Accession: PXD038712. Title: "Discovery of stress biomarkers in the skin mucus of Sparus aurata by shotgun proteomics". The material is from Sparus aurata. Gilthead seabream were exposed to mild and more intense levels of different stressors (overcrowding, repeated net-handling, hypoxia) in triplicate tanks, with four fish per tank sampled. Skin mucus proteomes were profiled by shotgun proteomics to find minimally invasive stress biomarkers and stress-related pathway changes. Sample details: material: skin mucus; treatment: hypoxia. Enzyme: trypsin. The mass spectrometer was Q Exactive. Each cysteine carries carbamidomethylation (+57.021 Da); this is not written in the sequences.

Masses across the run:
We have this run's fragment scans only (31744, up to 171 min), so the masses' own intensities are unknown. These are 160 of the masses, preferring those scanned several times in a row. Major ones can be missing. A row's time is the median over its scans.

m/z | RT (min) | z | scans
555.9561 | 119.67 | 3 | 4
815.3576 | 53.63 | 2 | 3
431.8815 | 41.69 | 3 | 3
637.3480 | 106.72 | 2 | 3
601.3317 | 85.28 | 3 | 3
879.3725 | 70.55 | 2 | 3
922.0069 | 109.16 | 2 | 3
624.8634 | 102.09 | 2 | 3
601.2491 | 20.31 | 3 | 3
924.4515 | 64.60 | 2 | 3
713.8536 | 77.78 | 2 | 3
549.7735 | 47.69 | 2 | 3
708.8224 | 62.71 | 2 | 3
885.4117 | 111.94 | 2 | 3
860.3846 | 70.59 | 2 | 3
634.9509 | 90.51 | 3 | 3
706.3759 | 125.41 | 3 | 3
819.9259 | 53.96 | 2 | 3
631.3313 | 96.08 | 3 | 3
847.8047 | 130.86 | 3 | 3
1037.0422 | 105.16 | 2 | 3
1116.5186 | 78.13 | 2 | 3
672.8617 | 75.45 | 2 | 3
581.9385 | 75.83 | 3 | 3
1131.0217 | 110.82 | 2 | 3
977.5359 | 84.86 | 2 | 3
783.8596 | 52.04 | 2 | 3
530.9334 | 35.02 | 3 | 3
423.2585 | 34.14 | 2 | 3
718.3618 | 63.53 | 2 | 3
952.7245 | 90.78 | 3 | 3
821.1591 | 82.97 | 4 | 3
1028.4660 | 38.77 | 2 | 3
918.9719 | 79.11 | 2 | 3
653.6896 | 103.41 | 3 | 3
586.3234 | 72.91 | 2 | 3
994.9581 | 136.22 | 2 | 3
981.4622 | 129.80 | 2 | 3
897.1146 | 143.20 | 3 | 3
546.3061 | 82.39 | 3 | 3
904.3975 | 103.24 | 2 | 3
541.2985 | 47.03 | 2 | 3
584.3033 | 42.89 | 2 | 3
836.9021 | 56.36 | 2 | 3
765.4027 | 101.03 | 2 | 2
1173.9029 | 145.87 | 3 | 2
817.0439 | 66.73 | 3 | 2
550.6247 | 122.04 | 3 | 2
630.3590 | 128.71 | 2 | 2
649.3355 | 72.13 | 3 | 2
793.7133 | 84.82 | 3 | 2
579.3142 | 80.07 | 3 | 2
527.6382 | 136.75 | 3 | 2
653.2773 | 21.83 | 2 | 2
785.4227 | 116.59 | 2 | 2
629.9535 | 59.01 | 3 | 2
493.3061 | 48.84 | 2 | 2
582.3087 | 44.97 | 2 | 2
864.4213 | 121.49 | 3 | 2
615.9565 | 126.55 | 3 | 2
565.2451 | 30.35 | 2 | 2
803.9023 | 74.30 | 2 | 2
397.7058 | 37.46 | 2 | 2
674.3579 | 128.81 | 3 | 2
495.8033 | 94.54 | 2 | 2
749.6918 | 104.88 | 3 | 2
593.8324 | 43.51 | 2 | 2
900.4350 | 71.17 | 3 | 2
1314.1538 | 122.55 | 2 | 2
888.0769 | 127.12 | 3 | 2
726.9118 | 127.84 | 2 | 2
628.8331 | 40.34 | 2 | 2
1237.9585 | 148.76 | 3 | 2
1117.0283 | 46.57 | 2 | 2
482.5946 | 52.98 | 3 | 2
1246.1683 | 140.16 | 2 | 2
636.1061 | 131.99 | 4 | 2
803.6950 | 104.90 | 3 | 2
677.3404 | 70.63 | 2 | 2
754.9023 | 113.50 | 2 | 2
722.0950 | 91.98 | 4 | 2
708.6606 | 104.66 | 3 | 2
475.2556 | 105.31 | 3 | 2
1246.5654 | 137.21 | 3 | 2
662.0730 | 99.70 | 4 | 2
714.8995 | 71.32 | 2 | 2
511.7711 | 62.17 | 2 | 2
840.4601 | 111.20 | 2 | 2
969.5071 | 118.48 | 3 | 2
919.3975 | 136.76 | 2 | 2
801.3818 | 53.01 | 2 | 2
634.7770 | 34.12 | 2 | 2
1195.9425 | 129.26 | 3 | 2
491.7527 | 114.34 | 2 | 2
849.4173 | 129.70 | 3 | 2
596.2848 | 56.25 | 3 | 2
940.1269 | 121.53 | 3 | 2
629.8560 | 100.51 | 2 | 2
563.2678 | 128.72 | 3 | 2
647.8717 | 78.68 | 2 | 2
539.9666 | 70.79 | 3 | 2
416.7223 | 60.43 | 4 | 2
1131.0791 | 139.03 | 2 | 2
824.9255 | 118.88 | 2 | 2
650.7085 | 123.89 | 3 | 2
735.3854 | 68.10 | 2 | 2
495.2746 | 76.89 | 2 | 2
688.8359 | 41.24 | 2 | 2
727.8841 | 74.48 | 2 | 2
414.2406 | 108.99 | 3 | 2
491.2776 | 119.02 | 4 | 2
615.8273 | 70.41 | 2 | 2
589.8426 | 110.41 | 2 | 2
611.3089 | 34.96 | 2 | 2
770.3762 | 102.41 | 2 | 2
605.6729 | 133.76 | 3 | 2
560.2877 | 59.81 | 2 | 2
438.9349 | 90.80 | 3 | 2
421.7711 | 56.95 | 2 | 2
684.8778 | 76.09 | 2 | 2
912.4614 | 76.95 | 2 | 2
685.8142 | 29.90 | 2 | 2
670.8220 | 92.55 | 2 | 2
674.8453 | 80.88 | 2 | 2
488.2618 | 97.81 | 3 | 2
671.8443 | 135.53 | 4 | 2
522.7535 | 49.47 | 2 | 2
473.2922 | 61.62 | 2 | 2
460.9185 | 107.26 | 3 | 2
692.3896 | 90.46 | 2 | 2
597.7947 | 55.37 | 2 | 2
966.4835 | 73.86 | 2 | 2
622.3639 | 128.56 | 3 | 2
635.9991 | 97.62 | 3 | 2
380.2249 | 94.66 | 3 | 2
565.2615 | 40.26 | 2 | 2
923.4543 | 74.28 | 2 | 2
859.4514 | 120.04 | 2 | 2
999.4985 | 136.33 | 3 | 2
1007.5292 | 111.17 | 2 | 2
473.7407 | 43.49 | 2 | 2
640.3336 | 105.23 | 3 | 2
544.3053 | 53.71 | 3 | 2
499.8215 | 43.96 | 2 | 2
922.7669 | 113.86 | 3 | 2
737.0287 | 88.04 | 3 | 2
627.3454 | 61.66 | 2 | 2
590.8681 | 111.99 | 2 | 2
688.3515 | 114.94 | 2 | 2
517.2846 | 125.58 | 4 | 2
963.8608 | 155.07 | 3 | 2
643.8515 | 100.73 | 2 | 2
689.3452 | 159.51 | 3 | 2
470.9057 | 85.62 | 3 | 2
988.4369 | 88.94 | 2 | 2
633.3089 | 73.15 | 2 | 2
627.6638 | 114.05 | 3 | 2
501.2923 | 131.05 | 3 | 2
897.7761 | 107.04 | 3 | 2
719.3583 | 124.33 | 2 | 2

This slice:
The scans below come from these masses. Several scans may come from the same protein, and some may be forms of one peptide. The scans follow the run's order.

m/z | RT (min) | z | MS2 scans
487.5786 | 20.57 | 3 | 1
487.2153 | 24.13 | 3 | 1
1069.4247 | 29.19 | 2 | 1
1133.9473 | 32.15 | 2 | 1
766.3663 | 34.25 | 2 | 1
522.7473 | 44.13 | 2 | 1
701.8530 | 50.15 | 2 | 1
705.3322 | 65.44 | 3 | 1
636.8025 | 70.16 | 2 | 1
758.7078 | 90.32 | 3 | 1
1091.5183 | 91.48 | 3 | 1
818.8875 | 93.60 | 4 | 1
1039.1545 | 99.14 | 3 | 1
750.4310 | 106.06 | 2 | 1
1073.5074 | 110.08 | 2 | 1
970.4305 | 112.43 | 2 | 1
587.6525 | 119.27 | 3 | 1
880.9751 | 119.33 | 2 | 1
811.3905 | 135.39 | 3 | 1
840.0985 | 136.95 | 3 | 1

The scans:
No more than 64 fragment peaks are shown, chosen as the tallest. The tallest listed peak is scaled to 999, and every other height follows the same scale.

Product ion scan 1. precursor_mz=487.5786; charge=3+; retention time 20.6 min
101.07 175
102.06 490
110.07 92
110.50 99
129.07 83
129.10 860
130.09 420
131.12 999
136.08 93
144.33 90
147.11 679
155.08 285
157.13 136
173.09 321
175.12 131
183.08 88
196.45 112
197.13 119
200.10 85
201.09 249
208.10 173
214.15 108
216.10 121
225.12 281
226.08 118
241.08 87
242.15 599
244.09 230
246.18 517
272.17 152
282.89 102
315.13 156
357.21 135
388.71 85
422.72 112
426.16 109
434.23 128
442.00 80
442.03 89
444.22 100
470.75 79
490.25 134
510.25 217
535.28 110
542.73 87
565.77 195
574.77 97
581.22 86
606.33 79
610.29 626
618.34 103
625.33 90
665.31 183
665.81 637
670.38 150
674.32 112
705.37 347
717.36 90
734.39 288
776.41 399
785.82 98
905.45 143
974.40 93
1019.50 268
Explained peaks: 129.10 -> y1-H2O, 147.11 -> y1, 665.81 -> y12-NH3 2+, 610.29 -> y11 2+, 242.15 -> b2, 246.18 -> y2, 102.06 -> immonium E, 130.09 -> y1-NH3, 776.41 -> y7, 705.37 -> y6, 173.09 -> internal AE-CO, 225.12 -> b2-NH3, 1019.50 -> y9, 201.09 -> internal AE, 244.09 -> internal EN, 510.25 -> y9 2+, 565.77 -> y10-H2O 2+, 665.31 -> y12-H2O 2+, 101.07 -> immonium Q, 315.13 -> internal AEN, 905.45 -> y8, 357.21 -> y3-H2O, 490.25 -> y4, 216.10 -> internal EN-CO, 226.08 -> internal EN-H2O, 674.32 -> y12 2+, 214.15 -> a2, 618.34 -> y5, 574.77 -> y10 2+, 183.08 -> internal AE-H2O, 200.10 -> internal QA, 388.71 -> y7 2+
Call: LQAENEASKDEVK (high)
Protein: Kinesin-like protein (KIF5B, A0A671WMP3)

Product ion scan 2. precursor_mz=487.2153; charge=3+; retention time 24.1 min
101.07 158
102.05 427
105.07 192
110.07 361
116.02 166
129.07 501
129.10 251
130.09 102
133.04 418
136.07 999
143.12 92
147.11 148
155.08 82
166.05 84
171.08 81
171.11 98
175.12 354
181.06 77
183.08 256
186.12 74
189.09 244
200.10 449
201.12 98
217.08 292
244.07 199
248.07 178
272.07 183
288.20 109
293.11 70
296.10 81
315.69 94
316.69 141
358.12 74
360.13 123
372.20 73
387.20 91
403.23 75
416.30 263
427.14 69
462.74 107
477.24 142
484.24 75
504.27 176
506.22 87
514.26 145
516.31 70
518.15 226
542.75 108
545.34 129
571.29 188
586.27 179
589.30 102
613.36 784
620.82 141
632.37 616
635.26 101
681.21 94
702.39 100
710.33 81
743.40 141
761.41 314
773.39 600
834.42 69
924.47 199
Explained peaks: 136.07 -> immonium Y, 632.37 -> y5, 102.05 -> immonium E, 133.04 -> immonium C(cam), 761.41 -> y6, 416.30 -> y3, 129.10 -> y1-H2O, 518.15 -> b4-H2O, 924.47 -> y7, 272.07 -> b2-NH3, 586.27 -> y9 2+, 101.07 -> a1, 147.11 -> y1, 743.40 -> y6-H2O, 316.69 -> y5 2+, 545.34 -> y4, 542.75 -> y8 2+, 462.74 -> y7 2+, 130.09 -> y1-NH3, 681.21 -> b5-H2O, 358.12 -> b3-H2O, 372.20 -> y6-H2O 2+
Call: QCSCYESELRK (high)
Protein: B30.2/SPRY domain-containing protein (LOC115578220, A0A671WVN1)
Likely co-fragmented peptide: AQCPIVER, 2+, precursor 486.75. Ions: 175.12 -> y1, 200.10 -> b2, 360.13 -> b3, 403.23 -> y3, 516.31 -> y4, 613.36 -> y5, 773.39 -> y6

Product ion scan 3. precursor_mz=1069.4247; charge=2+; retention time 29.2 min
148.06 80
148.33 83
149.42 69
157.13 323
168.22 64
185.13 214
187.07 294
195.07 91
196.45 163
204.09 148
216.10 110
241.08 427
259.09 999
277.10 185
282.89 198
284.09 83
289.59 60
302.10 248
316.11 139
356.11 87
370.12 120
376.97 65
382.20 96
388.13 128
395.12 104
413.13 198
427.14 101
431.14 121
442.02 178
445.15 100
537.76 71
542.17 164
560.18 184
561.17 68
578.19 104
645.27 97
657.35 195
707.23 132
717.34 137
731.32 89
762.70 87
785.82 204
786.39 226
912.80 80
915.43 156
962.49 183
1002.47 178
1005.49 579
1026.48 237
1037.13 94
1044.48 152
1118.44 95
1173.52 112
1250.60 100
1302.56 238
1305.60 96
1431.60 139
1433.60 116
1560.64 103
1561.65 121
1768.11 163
Explained peaks: 259.09 -> y2-H2O, 157.13 -> a2, 187.07 -> internal GE, 302.10 -> internal EDG, 1302.56 -> b11, 786.39 -> b7, 185.13 -> b2, 657.35 -> b6, 277.10 -> y2, 560.18 -> y5-H2O, 915.43 -> b8, 1044.48 -> b9, 1431.60 -> b12, 316.11 -> internal GEE, 707.23 -> y6, 388.13 -> y3-H2O, 431.14 -> internal EEDG, 1561.65 -> b13 iso1, 1173.52 -> b10, 216.10 -> internal SQ, 578.19 -> y5, 1560.64 -> b13, 445.15 -> y4-H2O, 382.20 -> b4-H2O, 284.09 -> internal EDG-H2O, 148.06 -> y1
Call: AISQKEEEEEEEEDGEEE (high)
Protein: Interferon-induced protein 35 (IFI35, A0A671X926)

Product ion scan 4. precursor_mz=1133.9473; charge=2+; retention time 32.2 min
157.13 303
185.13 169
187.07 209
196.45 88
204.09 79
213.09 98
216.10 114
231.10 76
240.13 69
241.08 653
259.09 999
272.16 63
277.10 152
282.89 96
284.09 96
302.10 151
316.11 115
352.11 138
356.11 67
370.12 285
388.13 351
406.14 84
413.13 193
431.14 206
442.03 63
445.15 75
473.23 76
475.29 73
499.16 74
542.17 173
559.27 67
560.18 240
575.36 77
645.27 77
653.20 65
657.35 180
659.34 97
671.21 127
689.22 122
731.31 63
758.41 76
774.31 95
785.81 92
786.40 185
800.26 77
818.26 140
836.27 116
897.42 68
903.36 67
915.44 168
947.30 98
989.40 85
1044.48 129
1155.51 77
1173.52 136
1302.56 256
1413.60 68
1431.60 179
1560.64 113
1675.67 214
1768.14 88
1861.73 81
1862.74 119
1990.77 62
Relative to scan 3, the neutral mass is about 129.05 Da heavier. Shared peaks include scan 3's b7, b8, b9, b10, b11, b12, b13 and y2. Moved by the same mass: scan 3's y6 to 836.27 (y7 here).
Explained peaks: 259.09 -> y2-H2O, 388.13 -> y3-H2O, 157.13 -> a2, 1302.56 -> b11, 1675.67 -> b14, 187.07 -> internal GE, 431.14 -> internal EEDG, 786.40 -> b7, 657.35 -> b6, 1431.60 -> b12, 185.13 -> b2, 915.44 -> b8, 277.10 -> y2, 302.10 -> internal EDG, 818.26 -> y7-H2O, 1173.52 -> b10, 1044.48 -> b9, 689.22 -> y6-H2O, 1862.74 -> b16 iso1, 836.27 -> y7, 316.11 -> internal GEE, 216.10 -> internal SQ, 1560.64 -> b13, 947.30 -> y8-H2O, 284.09 -> internal EDG-H2O, 406.14 -> y3, 1861.73 -> b16, 1155.51 -> b10-H2O, 473.23 -> internal SQKE, 445.15 -> internal GEEE, 1413.60 -> b12-H2O, 897.42 -> b8-H2O, 272.16 -> b3, 1990.77 -> b17
Call: AISQKEEEEEEEEDGEEEE (high)
Protein: Interferon-induced protein 35 (IFI35, A0A671X926)

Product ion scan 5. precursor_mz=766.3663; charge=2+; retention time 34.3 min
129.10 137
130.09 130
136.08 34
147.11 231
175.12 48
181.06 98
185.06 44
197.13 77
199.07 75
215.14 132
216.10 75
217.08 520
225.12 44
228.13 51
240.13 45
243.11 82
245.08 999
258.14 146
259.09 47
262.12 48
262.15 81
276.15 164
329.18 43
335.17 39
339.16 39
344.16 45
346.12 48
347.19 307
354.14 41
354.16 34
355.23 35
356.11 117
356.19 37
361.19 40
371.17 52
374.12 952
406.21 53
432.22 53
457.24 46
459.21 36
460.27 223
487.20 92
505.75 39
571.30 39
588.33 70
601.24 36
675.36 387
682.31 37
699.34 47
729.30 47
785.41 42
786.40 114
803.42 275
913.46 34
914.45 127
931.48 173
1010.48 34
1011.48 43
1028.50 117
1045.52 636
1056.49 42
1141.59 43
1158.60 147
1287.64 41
Explained peaks: 245.08 -> b2, 374.12 -> b3, 1045.52 -> y9, 217.08 -> a2, 675.36 -> y6, 347.19 -> y3, 803.42 -> y7, 147.11 -> y1, 460.27 -> y4, 931.48 -> y8, 276.15 -> y2, 1158.60 -> y10, 258.14 -> y2-H2O, 129.10 -> y1-H2O, 130.09 -> y1-NH3, 914.45 -> y8-NH3, 356.11 -> b3-H2O, 1028.50 -> y9-NH3, 786.40 -> y7-NH3, 487.20 -> b4, 243.11 -> internal NQ, 216.10 -> internal QS, 588.33 -> y5, 371.17 -> internal NQQ, 228.13 -> internal IN, 346.12 -> a3, 729.30 -> b6, 259.09 -> internal EE, 457.24 -> y8-H2O 2+, 344.16 -> internal QQS, 1141.59 -> y10-NH3, 329.18 -> y3-H2O, 785.41 -> y7-H2O, 1287.64 -> y11, 571.30 -> y5-NH3, 356.19 -> internal INQ, 601.24 -> b5, 459.21 -> a4, 913.46 -> y8-H2O
Call: DEEINQQSQLAEK (high)
Protein: Kinesin-like protein (KIF5B, A0A671WMP3)

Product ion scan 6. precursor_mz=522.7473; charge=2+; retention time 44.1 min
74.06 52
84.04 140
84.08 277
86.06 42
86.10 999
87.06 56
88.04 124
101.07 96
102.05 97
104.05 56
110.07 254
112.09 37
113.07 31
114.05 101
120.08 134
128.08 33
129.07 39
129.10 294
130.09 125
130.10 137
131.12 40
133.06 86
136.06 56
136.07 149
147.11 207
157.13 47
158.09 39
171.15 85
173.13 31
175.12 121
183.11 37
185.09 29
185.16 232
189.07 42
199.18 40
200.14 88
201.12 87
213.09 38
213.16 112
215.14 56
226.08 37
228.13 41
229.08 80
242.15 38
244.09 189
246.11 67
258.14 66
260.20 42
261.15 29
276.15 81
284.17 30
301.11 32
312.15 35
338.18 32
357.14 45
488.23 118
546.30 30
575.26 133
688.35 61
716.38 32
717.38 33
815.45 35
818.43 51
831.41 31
Explained peaks: 86.10 -> immonium L/I, 129.10 -> y1-H2O, 84.08 -> immonium K-NH3, 147.11 -> y1, 84.04 -> immonium E-H2O, 575.26 -> y5, 130.09 -> y1-NH3, 88.04 -> immonium D, 488.23 -> y4, 114.05 -> b1, 102.05 -> immonium E, 101.07 -> immonium Q, 276.15 -> y2, 229.08 -> b2, 258.14 -> y2-H2O, 688.35 -> y6, 357.14 -> b3, 86.06 -> a1
Call: [+42.0106]-ADQLSPDEK (high)
Protein: Tyrosine--tRNA ligase (YARS1, A0A671U9T9)

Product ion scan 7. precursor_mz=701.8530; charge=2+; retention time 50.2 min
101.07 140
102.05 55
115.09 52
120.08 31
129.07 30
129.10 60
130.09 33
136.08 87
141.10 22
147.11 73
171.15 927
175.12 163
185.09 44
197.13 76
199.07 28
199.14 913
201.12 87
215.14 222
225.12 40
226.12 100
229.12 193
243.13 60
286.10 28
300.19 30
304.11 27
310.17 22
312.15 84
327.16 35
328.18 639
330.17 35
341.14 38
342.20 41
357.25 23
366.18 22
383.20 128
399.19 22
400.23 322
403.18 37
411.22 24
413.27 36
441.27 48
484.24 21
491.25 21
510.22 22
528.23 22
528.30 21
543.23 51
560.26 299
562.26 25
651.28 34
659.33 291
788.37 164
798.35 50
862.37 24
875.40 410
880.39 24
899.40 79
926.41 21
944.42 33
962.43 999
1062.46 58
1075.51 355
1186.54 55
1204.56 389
Explained peaks: 962.43 -> y8, 171.15 -> a2, 199.14 -> b2, 328.18 -> b3, 875.40 -> y7, 1204.56 -> y10, 1075.51 -> y9, 400.23 -> y3, 560.26 -> y4, 659.33 -> y5, 215.14 -> internal EI-CO, 229.12 -> internal VE, 788.37 -> y6, 175.12 -> y1, 101.07 -> immonium Q, 383.20 -> y3-NH3, 226.12 -> internal PQ, 201.12 -> internal IS, 312.15 -> internal EIS-H2O, 243.13 -> internal EI, 102.05 -> immonium E, 1186.54 -> y10-H2O, 543.23 -> y4-NH3, 441.27 -> b4, 342.20 -> internal VEI, 225.12 -> internal EI-H2O, 403.18 -> internal SSEV, 413.27 -> a4, 330.17 -> internal EIS, 944.42 -> y8-H2O, 300.19 -> a3, 286.10 -> internal SSE-H2O, 304.11 -> internal SSE, 310.17 -> b3-H2O, 528.30 -> b5
Call: VVEISSEVCPQR (high)
Protein: Interferon-induced protein 35 (IFI35, A0A671X926)

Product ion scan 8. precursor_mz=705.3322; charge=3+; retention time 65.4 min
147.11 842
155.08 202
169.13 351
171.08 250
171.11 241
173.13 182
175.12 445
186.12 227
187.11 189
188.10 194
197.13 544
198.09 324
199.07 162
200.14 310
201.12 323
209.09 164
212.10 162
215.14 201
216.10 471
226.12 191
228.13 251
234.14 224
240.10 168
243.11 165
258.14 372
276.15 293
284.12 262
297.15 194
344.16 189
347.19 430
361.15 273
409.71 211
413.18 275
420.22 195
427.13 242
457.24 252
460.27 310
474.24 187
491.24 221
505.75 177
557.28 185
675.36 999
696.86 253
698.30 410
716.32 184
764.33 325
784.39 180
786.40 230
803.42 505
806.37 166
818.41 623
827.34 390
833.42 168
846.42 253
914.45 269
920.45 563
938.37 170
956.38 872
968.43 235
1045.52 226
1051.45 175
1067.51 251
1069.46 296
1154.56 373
Against scan 5, this peptide measures about 582.26 Da heavier. The peaks in common include scan 5's y1, y2, y3, y4, y6, y7 and y9. Shifted by that mass: scan 5's b2 to 827.34 (b7 here), b3 to 956.38 (b8 here), b4 to 1069.46 (b9 here).
Explained peaks: 675.36 -> y6, 956.38 -> b8, 147.11 -> y1, 197.13 -> a2, 803.42 -> y7, 347.19 -> y3, 698.30 -> b6, 827.34 -> b7, 258.14 -> y2-H2O, 460.27 -> y4, 1069.46 -> b9, 276.15 -> y2, 914.45 -> y8-NH3, 457.24 -> y8-H2O 2+, 786.40 -> y7-NH3, 1045.52 -> y9, 1051.45 -> b9-H2O, 938.37 -> b8-H2O
Call: [-17.0265]-QLDDKDEEINQQSQLAEK (high)
Protein: Kinesin-like protein (KIF5B, A0A671WMP3)
Likely co-fragmented peptide: GAQSFSTQLGQMR, 2+, precursor 705.84. Ions: 175.12 -> y1, 344.16 -> b4, 491.24 -> y4, 833.42 -> y7, 920.45 -> y8, 1154.56 -> y10

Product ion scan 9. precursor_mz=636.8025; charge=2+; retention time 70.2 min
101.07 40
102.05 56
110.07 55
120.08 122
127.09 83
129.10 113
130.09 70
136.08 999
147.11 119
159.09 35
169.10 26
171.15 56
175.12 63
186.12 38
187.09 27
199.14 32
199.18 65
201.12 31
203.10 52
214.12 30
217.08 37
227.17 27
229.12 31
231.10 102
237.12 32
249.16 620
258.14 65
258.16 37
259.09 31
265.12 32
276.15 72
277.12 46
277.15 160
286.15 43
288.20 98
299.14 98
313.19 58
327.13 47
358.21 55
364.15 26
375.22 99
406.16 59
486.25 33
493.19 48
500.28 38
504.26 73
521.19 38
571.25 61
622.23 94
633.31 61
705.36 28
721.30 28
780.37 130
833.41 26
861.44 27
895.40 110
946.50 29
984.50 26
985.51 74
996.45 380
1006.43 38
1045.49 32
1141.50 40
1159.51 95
Explained peaks: 136.08 -> immonium Y, 249.16 -> a2, 996.45 -> y8, 277.15 -> b2, 780.37 -> y6, 120.08 -> immonium F, 147.11 -> y1, 129.10 -> y1-H2O, 895.40 -> y7, 231.10 -> internal EE-CO, 375.22 -> y3, 1159.51 -> y9, 504.26 -> y4, 276.15 -> y2, 130.09 -> y1-NH3, 258.14 -> y2-H2O, 633.31 -> y5, 571.25 -> y9-H2O 2+, 406.16 -> internal FEE, 102.05 -> immonium E, 493.19 -> internal TDFE, 277.12 -> internal FE, 1141.50 -> y9-H2O, 521.19 -> internal DFEE, 217.08 -> internal TD, 486.25 -> y4-H2O, 265.12 -> internal YT, 237.12 -> internal YT-CO, 229.12 -> internal EV, 259.09 -> internal EE, 201.12 -> internal EV-CO, 364.15 -> internal TDF
Call: IYTDFEEVEK (high)
Protein: Tyrosine--tRNA ligase (YARS1, A0A671U9T9)

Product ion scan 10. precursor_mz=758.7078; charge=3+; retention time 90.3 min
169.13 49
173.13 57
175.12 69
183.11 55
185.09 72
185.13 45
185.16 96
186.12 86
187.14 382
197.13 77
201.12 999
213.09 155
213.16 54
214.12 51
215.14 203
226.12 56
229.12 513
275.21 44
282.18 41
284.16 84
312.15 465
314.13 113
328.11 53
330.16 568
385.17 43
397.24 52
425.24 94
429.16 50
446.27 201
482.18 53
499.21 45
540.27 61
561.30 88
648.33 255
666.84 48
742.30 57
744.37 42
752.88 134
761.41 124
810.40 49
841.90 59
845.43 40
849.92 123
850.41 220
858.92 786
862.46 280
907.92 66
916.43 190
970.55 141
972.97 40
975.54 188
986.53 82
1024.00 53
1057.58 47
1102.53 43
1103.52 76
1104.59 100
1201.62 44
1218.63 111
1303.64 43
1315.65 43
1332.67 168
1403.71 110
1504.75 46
Explained peaks: 201.12 -> a2, 858.92 -> y16 2+, 330.16 -> b3, 229.12 -> b2, 312.15 -> b3-H2O, 187.14 -> internal LT-CO, 862.46 -> y8, 648.33 -> y6, 850.41 -> y16-NH3 2+, 215.14 -> internal LT, 446.27 -> y4, 916.43 -> y17 2+, 975.54 -> y9, 1332.67 -> y12, 213.09 -> internal DP, 752.88 -> y14 2+, 761.41 -> y7, 849.92 -> y16-H2O 2+, 314.13 -> internal PDT, 1218.63 -> y11, 1403.71 -> y13, 425.24 -> b4-H2O, 561.30 -> y5, 197.13 -> internal LT-H2O, 185.09 -> internal DP-CO, 907.92 -> y17-NH3 2+, 540.27 -> b5-H2O, 328.11 -> internal DPD, 429.16 -> internal DPDT, 810.40 -> y15 2+, 666.84 -> y12 2+, 1504.75 -> y14, 499.21 -> internal PDTAN, 275.21 -> y2, 1315.65 -> y12-NH3, 385.17 -> internal PDTA, 744.37 -> y14-NH3 2+, 972.97 -> y18 2+, 845.43 -> y8-NH3
Call: DLTLDPDTANNELTLSDGNKK (high)
Protein: B30.2/SPRY domain-containing protein (LOC115578220, A0A671WVN1)

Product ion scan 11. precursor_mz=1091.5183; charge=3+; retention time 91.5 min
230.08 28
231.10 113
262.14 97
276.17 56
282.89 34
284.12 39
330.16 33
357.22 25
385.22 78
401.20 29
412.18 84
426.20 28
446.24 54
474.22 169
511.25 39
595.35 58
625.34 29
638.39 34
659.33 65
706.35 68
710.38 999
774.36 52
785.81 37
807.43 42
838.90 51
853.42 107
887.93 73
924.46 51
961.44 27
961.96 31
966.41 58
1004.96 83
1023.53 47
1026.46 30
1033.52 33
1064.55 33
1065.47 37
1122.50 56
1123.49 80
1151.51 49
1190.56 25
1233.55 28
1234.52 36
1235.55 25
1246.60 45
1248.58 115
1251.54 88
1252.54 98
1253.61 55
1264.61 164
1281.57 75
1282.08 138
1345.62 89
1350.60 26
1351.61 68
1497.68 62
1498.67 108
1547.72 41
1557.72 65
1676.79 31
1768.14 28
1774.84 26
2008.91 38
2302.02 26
Explained peaks: 710.38 -> b6, 474.22 -> y4, 1264.61 -> b12, 1282.08 -> y24 2+, 1498.67 -> y13, 1252.54 -> y11, 262.14 -> y2, 412.18 -> internal PGEQ, 1004.96 -> y18 2+, 1123.49 -> y10, 385.22 -> b3, 887.93 -> b17 2+, 1351.61 -> y12, 659.33 -> y6, 1497.68 -> b28-NH3 2+, 595.35 -> b5, 774.36 -> y7, 1246.60 -> b12-H2O, 807.43 -> b7, 1547.72 -> b15, 284.12 -> internal PEG, 511.25 -> internal PGEQV, 2008.91 -> y18, 1234.52 -> y11-H2O, 1033.52 -> b9, 1233.55 -> y23 2+, 1774.84 -> b17, 357.22 -> a3
Call: RVEPLDPPEGSSPGEQVFVEGYEN[+0.9840]GKPDDK (fairly high); else RVEPLDPPEGSSPGEQ[+0.9840]VFVEGYENGKPDDK (very low)
The peaks do not settle the modification site.
Protein: Tyrosine--tRNA ligase (YARS1, A0A671U9T9)

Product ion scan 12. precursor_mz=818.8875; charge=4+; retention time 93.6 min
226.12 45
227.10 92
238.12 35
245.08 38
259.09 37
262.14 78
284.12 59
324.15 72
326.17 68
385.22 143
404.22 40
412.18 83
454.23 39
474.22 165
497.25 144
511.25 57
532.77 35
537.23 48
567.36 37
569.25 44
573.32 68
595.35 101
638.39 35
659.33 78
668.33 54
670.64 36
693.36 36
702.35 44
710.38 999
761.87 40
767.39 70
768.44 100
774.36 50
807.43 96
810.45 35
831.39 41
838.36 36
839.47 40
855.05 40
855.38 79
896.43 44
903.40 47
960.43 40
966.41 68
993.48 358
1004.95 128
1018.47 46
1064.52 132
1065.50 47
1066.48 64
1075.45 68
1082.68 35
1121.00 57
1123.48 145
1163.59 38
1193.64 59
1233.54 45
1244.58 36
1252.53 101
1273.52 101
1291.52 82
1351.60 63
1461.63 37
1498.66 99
The same neutral mass as scan 11, in a different charge state, but 2 min later. Shared peaks include that scan's y6, y7, y10, y11, y12, y13, y18 2+ and y23 2+.
Explained peaks: 710.38 -> b6, 474.22 -> y4, 1123.48 -> y10, 385.22 -> b3, 1004.95 -> y18 2+, 1252.53 -> y11, 595.35 -> b5, 1498.66 -> y13, 807.43 -> b7, 227.10 -> internal EP, 412.18 -> internal PGEQ, 855.38 -> y24 3+ iso1, 262.14 -> y2, 659.33 -> y6, 324.15 -> internal PPE, 326.17 -> internal VEP, 1351.60 -> y12, 284.12 -> internal PEG, 511.25 -> internal PGEQV, 774.36 -> y7, 903.40 -> y8, 1233.54 -> y23 2+, 855.05 -> y24 3+, 404.22 -> b7 2+, 245.08 -> internal EN[+0.9840], 567.36 -> a5, 693.36 -> b6-NH3
Call: RVEPLDPPEGSSPGEQVFVEGYEN[+0.9840]GKPDDK (high)
Protein: Tyrosine--tRNA ligase (YARS1, A0A671U9T9)

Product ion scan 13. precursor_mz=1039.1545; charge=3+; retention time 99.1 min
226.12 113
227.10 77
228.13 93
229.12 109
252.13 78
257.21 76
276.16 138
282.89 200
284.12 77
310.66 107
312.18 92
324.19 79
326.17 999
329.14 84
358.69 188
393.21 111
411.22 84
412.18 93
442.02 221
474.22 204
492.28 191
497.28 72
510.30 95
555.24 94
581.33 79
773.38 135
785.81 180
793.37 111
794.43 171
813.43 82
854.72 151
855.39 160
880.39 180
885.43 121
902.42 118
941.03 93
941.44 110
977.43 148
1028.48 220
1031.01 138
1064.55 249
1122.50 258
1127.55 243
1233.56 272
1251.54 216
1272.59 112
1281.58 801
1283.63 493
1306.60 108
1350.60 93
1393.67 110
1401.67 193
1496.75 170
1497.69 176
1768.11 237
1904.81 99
Explained peaks: 326.17 -> b3, 1281.58 -> y24 2+, 1233.56 -> y11-H2O, 1122.50 -> y10, 1251.54 -> y11, 474.22 -> y4, 1497.69 -> y13, 773.38 -> y7, 902.42 -> y8, 1272.59 -> y24-H2O 2+, 229.12 -> b2, 555.24 -> internal PPEGSS, 412.18 -> internal PGEQ, 1350.60 -> y12, 329.14 -> internal GSSP, 284.12 -> internal PEG
Call: VEPLDPPEGSSPGEQVFVEGYENGKPDDK (fairly high)
Protein: Tyrosine--tRNA ligase (YARS1, A0A671U9T9)

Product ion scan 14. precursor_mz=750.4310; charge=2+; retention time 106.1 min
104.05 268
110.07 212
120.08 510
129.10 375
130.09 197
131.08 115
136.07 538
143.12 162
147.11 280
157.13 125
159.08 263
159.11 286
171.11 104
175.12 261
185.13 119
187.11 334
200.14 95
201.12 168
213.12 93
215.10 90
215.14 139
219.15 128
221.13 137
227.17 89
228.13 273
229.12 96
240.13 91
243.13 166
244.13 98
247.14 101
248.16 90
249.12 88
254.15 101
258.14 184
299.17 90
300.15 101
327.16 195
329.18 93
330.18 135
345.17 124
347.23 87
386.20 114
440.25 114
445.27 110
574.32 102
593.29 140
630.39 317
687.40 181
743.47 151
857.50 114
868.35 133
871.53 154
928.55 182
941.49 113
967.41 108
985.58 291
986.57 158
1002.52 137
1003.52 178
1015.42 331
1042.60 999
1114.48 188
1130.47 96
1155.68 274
Explained peaks: 1042.60 -> y12, 187.11 -> b2, 630.39 -> y6, 985.58 -> y11, 159.11 -> a2, 1155.68 -> y13, 228.13 -> internal LGG, 175.12 -> y1, 327.16 -> b4-H2O, 258.14 -> internal VGT, 928.55 -> y10, 871.53 -> y9, 743.47 -> y7, 345.17 -> b4, 440.25 -> b5-H2O, 244.13 -> b3, 329.18 -> internal GTLG, 240.13 -> internal VGT-H2O, 299.17 -> internal GGAL
Call: SVGTLGGGGALGSLVVR (high)
Protein: Splicing factor YJU2 (YJU2, A0A671V8U9)

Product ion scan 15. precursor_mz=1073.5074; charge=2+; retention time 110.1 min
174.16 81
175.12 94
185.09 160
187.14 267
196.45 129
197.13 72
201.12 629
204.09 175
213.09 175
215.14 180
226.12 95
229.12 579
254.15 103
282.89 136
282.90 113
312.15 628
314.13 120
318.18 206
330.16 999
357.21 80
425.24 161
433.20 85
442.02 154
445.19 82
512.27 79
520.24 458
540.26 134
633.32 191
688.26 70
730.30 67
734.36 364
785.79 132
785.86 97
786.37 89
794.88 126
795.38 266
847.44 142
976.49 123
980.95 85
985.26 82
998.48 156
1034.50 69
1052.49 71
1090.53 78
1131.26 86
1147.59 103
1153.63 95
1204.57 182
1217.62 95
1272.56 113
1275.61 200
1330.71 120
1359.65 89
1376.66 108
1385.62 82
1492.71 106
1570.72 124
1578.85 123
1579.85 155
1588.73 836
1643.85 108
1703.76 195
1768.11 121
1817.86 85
Relative to scan 10, this peptide measures about 128.10 Da lighter. The peaks in common include scan 10's b2 and b3. Moved by the same mass: scan 10's y4 to 318.18 (y3 here), y5 to 433.20 (y4 here), y6 to 520.24 (y5 here), y7 to 633.32 (y6 here), y8 to 734.36 (y7 here).
Explained peaks: 330.16 -> b3, 1588.73 -> y15, 201.12 -> a2, 312.15 -> b3-H2O, 229.12 -> b2, 520.24 -> y5, 734.36 -> y7, 187.14 -> internal LT-CO, 318.18 -> y3, 1275.61 -> y12, 1703.76 -> y16, 633.32 -> y6, 1204.57 -> y11, 215.14 -> internal LT, 213.09 -> internal DP, 425.24 -> b4-H2O, 185.09 -> internal DP-CO, 847.44 -> y8, 540.26 -> b5-H2O, 794.88 -> y15 2+, 1570.72 -> y15-H2O, 976.49 -> y9, 314.13 -> internal PDT, 1376.66 -> y13, 785.86 -> y15-H2O 2+, 786.37 -> y15-NH3 2+, 1359.65 -> y13-NH3, 433.20 -> y4, 1090.53 -> y10, 197.13 -> internal LT-H2O
Call: DLTLDPDTANNELTLSDGNK (high)
Protein: B30.2/SPRY domain-containing protein (LOC115578220, A0A671WVN1)

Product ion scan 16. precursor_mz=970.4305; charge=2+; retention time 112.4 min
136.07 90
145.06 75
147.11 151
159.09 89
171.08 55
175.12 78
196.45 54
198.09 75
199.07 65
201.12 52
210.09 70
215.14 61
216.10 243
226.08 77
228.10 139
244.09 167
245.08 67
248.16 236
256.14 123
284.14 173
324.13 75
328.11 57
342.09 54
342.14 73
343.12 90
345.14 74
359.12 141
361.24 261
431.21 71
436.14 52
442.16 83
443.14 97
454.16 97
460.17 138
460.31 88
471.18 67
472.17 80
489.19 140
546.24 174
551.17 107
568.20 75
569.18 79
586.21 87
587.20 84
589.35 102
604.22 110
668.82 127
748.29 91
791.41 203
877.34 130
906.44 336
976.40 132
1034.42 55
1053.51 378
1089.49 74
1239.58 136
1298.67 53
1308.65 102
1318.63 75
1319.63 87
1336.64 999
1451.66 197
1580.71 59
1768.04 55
Explained peaks: 1336.64 -> y11, 1053.51 -> y9, 906.44 -> y8, 361.24 -> y3, 216.10 -> internal TN, 248.16 -> y2, 791.41 -> y7, 1451.66 -> y12, 546.24 -> internal DPWF, 284.14 -> internal PW, 244.09 -> internal NE, 147.11 -> y1, 359.12 -> internal NED, 489.19 -> b5, 228.10 -> b3-H2O, 460.17 -> internal TNED, 1239.58 -> y10, 668.82 -> y11 2+, 256.14 -> internal PW-CO, 604.22 -> b6, 589.35 -> y5, 748.29 -> internal PWFDSD, 343.12 -> b4-NH3, 159.09 -> immonium W, 460.31 -> y4, 1319.63 -> y11-H2O iso1, 586.21 -> b6-H2O, 587.20 -> b6-NH3, 472.17 -> b5-NH3, 226.08 -> internal NE-H2O, 198.09 -> internal TN-H2O, 1318.63 -> y11-H2O, 145.06 -> b2, 345.14 -> internal TNE, 342.14 -> b4-H2O, 431.21 -> internal PWF, 245.08 -> internal ED, 471.18 -> b5-H2O, 215.14 -> internal LT, 1580.71 -> y13, 1034.42 -> b9
Call: GSTNEDPWFDSDEVLTK (high)
Protein: B30.2/SPRY domain-containing protein (LOC115578220, A0A671WVN1)

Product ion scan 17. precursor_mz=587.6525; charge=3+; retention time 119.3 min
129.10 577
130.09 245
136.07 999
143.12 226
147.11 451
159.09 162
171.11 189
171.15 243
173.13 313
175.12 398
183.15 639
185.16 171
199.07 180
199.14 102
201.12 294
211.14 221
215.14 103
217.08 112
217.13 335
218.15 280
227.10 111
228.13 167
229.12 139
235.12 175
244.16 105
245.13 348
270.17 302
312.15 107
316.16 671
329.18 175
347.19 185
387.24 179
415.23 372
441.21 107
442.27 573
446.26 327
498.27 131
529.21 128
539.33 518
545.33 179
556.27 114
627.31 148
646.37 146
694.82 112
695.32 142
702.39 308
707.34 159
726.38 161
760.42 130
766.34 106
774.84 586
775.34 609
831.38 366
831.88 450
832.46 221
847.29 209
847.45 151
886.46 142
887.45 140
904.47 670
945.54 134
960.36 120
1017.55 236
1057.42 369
Explained peaks: 316.16 -> internal PFA, 904.47 -> y9, 129.10 -> y1-H2O, 147.11 -> y1, 415.23 -> internal PFAV, 446.26 -> y4, 201.12 -> y2-NH3, 218.15 -> y2, 130.09 -> y1-NH3, 1017.55 -> y10, 347.19 -> y3, 199.07 -> b2-H2O, 545.33 -> y5, 329.18 -> y3-H2O, 726.38 -> b7-H2O, 847.45 -> y8, 627.31 -> b6-H2O, 646.37 -> y6, 886.46 -> y9-H2O, 887.45 -> y9-NH3, 760.42 -> y7, 556.27 -> b5-H2O, 217.08 -> b2, 312.15 -> b3-H2O
Call: ESIPFAVIGSNTVVEAK (high)
Protein: Septin-type G domain-containing protein (septin4b, A0A671WZY4)

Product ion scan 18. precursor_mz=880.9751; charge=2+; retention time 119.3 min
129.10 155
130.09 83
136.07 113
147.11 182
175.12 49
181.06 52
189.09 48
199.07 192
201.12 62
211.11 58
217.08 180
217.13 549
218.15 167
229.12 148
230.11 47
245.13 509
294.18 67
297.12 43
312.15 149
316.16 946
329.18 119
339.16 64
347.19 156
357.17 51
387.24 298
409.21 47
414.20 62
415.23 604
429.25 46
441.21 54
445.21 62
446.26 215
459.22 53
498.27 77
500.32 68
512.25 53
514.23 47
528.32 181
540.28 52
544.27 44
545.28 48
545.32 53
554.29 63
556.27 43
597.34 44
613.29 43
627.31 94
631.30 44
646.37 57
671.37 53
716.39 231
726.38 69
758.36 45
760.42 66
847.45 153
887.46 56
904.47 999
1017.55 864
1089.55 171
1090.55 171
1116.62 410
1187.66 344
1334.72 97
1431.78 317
The same neutral mass as scan 17, at another charge and at about the same time. Recurring here: scan 17's y3, y4, y5, y6, y7, y8, y9 and y10.
Explained peaks: 904.47 -> y9, 316.16 -> internal PFA, 1017.55 -> y10, 415.23 -> internal PFAV, 217.13 -> internal PF-CO, 245.13 -> internal PF, 1116.62 -> y11, 1187.66 -> y12, 1431.78 -> y14, 716.39 -> y14 2+, 446.26 -> y4, 199.07 -> b2-H2O, 147.11 -> y1, 528.32 -> internal PFAVI, 217.08 -> b2, 218.15 -> y2, 347.19 -> y3, 129.10 -> y1-H2O, 847.45 -> y8, 312.15 -> b3-H2O, 229.12 -> internal VE, 329.18 -> y3-H2O, 1334.72 -> y13, 627.31 -> b6-H2O, 130.09 -> y1-NH3, 726.38 -> b7-H2O, 760.42 -> y7, 201.12 -> y2-NH3, 211.11 -> internal VE-H2O, 646.37 -> y6, 545.32 -> y5, 189.09 -> a2, 409.21 -> b4-H2O, 429.25 -> internal IPFA, 556.27 -> b5-H2O
Call: ESIPFAVIGSNTVVEAK (high)
Protein: Septin-type G domain-containing protein (septin4b, A0A671WZY4)

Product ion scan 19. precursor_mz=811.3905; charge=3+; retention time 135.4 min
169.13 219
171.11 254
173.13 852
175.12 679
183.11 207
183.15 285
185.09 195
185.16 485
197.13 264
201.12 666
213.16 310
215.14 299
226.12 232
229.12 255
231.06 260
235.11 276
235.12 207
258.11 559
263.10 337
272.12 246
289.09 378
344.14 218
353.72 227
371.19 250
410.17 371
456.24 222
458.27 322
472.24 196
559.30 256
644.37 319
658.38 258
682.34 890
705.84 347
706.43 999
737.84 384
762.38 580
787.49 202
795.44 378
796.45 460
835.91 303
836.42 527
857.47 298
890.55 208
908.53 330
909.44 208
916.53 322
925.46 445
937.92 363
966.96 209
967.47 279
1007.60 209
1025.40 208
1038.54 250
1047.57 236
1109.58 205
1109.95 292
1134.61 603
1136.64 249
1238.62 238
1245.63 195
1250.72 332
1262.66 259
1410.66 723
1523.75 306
Explained peaks: 682.34 -> y6, 1410.66 -> y13, 762.38 -> y14 2+, 836.42 -> y15 2+ iso1, 925.46 -> y8, 410.17 -> internal DFF, 705.84 -> y13 2+, 1523.75 -> y14, 835.91 -> y15 2+, 967.47 -> y17 2+ iso1, 1038.54 -> y9, 272.12 -> b3, 1238.62 -> y11, 344.14 -> internal DDL, 966.96 -> y17 2+, 909.44 -> y16 2+, 1109.58 -> y10
Call: GVDDLDFFIGDEAIDKPSYSTK (high)
Protein: a variant or close relative of Actin related protein 3 (LOC115588311, A0A671WA46)

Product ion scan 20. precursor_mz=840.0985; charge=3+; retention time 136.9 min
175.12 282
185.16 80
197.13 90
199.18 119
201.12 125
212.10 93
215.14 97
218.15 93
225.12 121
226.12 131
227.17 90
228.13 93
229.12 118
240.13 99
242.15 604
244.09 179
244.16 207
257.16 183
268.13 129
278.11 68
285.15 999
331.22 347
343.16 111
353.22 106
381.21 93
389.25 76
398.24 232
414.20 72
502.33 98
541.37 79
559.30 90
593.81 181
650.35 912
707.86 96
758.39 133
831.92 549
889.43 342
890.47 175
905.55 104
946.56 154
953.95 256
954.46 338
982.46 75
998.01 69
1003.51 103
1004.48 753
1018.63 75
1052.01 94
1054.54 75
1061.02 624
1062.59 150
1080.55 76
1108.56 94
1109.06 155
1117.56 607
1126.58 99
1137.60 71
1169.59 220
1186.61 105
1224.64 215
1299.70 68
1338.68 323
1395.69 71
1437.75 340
Explained peaks: 285.15 -> b3, 650.35 -> y11 2+, 1004.48 -> y17 2+, 1061.02 -> y18 2+, 1117.56 -> y19 2+, 831.92 -> y14 2+, 331.22 -> y2, 889.43 -> y15 2+, 954.46 -> y16 2+ iso1, 175.12 -> y1, 953.95 -> y16 2+, 398.24 -> b4, 1169.59 -> y10-NH3, 257.16 -> a3, 593.81 -> y10 2+, 1109.06 -> y19-H2O 2+ iso1, 758.39 -> y13 2+, 268.13 -> b3-NH3, 201.12 -> internal TV, 199.18 -> internal IL-CO, 229.12 -> internal DI, 1186.61 -> y10, 1003.51 -> b9, 215.14 -> internal LT, 707.86 -> y12 2+, 1108.56 -> y19-H2O 2+, 1052.01 -> y18-H2O 2+, 212.10 -> internal PN, 381.21 -> b4-NH3, 227.17 -> internal IL, 197.13 -> internal LT-H2O, 1299.70 -> y11
Call: NGILLTEDFTDIPNVETVTDRR (high)
Protein: B30.2/SPRY domain-containing protein (LOC115578220, A0A671WVN1)
Likely co-fragmented peptide: NEVAFVIHNLPIIAK, 2+, precursor 839.48. Ions: 218.15 -> y2, 244.09 -> b2, 343.16 -> b3, 414.20 -> b4, 541.37 -> y5, 905.55 -> y8, 1018.63 -> y9, 1137.60 -> b10

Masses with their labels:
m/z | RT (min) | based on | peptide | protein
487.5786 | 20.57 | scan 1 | LQAENEASKDEVK | KIF5B
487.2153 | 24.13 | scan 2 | QCSCYESELRK | B30.2/SPRY domain-containing protein (A0A671WVN1)
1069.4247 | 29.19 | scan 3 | AISQKEEEEEEEEDGEEE | IFI35
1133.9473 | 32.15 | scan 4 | AISQKEEEEEEEEDGEEEE | IFI35
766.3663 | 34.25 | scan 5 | DEEINQQSQLAEK | KIF5B
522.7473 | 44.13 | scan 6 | [+42.0106]-ADQLSPDEK | YARS1
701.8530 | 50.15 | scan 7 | VVEISSEVCPQR | IFI35
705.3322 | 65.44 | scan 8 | [-17.0265]-QLDDKDEEINQQSQLAEK | KIF5B
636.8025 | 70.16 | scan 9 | IYTDFEEVEK | YARS1
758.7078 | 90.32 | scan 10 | DLTLDPDTANNELTLSDGNKK | B30.2/SPRY domain-containing protein (A0A671WVN1)
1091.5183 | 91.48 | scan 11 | RVEPLDPPEGSSPGEQVFVEGYEN[+0.9840]GKPDDK (site uncertain) | YARS1
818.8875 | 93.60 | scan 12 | RVEPLDPPEGSSPGEQVFVEGYEN[+0.9840]GKPDDK | YARS1
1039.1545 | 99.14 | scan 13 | VEPLDPPEGSSPGEQVFVEGYENGKPDDK | YARS1
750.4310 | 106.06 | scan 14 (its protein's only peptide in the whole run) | SVGTLGGGGALGSLVVR | YJU2 (rests on one peptide)
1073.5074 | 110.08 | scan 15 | DLTLDPDTANNELTLSDGNK | B30.2/SPRY domain-containing protein (A0A671WVN1)
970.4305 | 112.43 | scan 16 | GSTNEDPWFDSDEVLTK | B30.2/SPRY domain-containing protein (A0A671WVN1)
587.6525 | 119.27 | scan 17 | ESIPFAVIGSNTVVEAK | septin4b
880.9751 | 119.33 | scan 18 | ESIPFAVIGSNTVVEAK | septin4b
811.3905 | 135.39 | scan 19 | GVDDLDFFIGDEAIDKPSYSTK | a variant or close relative of Actin related protein 3 (A0A671WA46)
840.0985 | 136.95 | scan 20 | NGILLTEDFTDIPNVETVTDRR | B30.2/SPRY domain-containing protein (A0A671WVN1)

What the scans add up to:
- Scans 1, 5 and 8: 3 peptides of Kinesin-like protein (KIF5B, A0A671WMP3). These scans cover residues 429-446 and 475-487 of its 963 residues.
- Scans 2, 10, 15, 16 and 20: 5 peptides of B30.2/SPRY domain-containing protein (LOC115578220, A0A671WVN1). These scans cover residues 284-294, 414-430, 473-494 and 502-522 of its 678 residues.
- Scans 3, 4 and 7: 3 peptides of Interferon-induced protein 35 (IFI35, A0A671X926). These scans cover residues 204-215 and 363-381 of its 383 residues.
- Scans 6, 9, 11, 12 and 13: 4 peptides of Tyrosine--tRNA ligase (YARS1, A0A671U9T9). These scans cover residues 2-10, 288-297 and 456-485 of its 533 residues.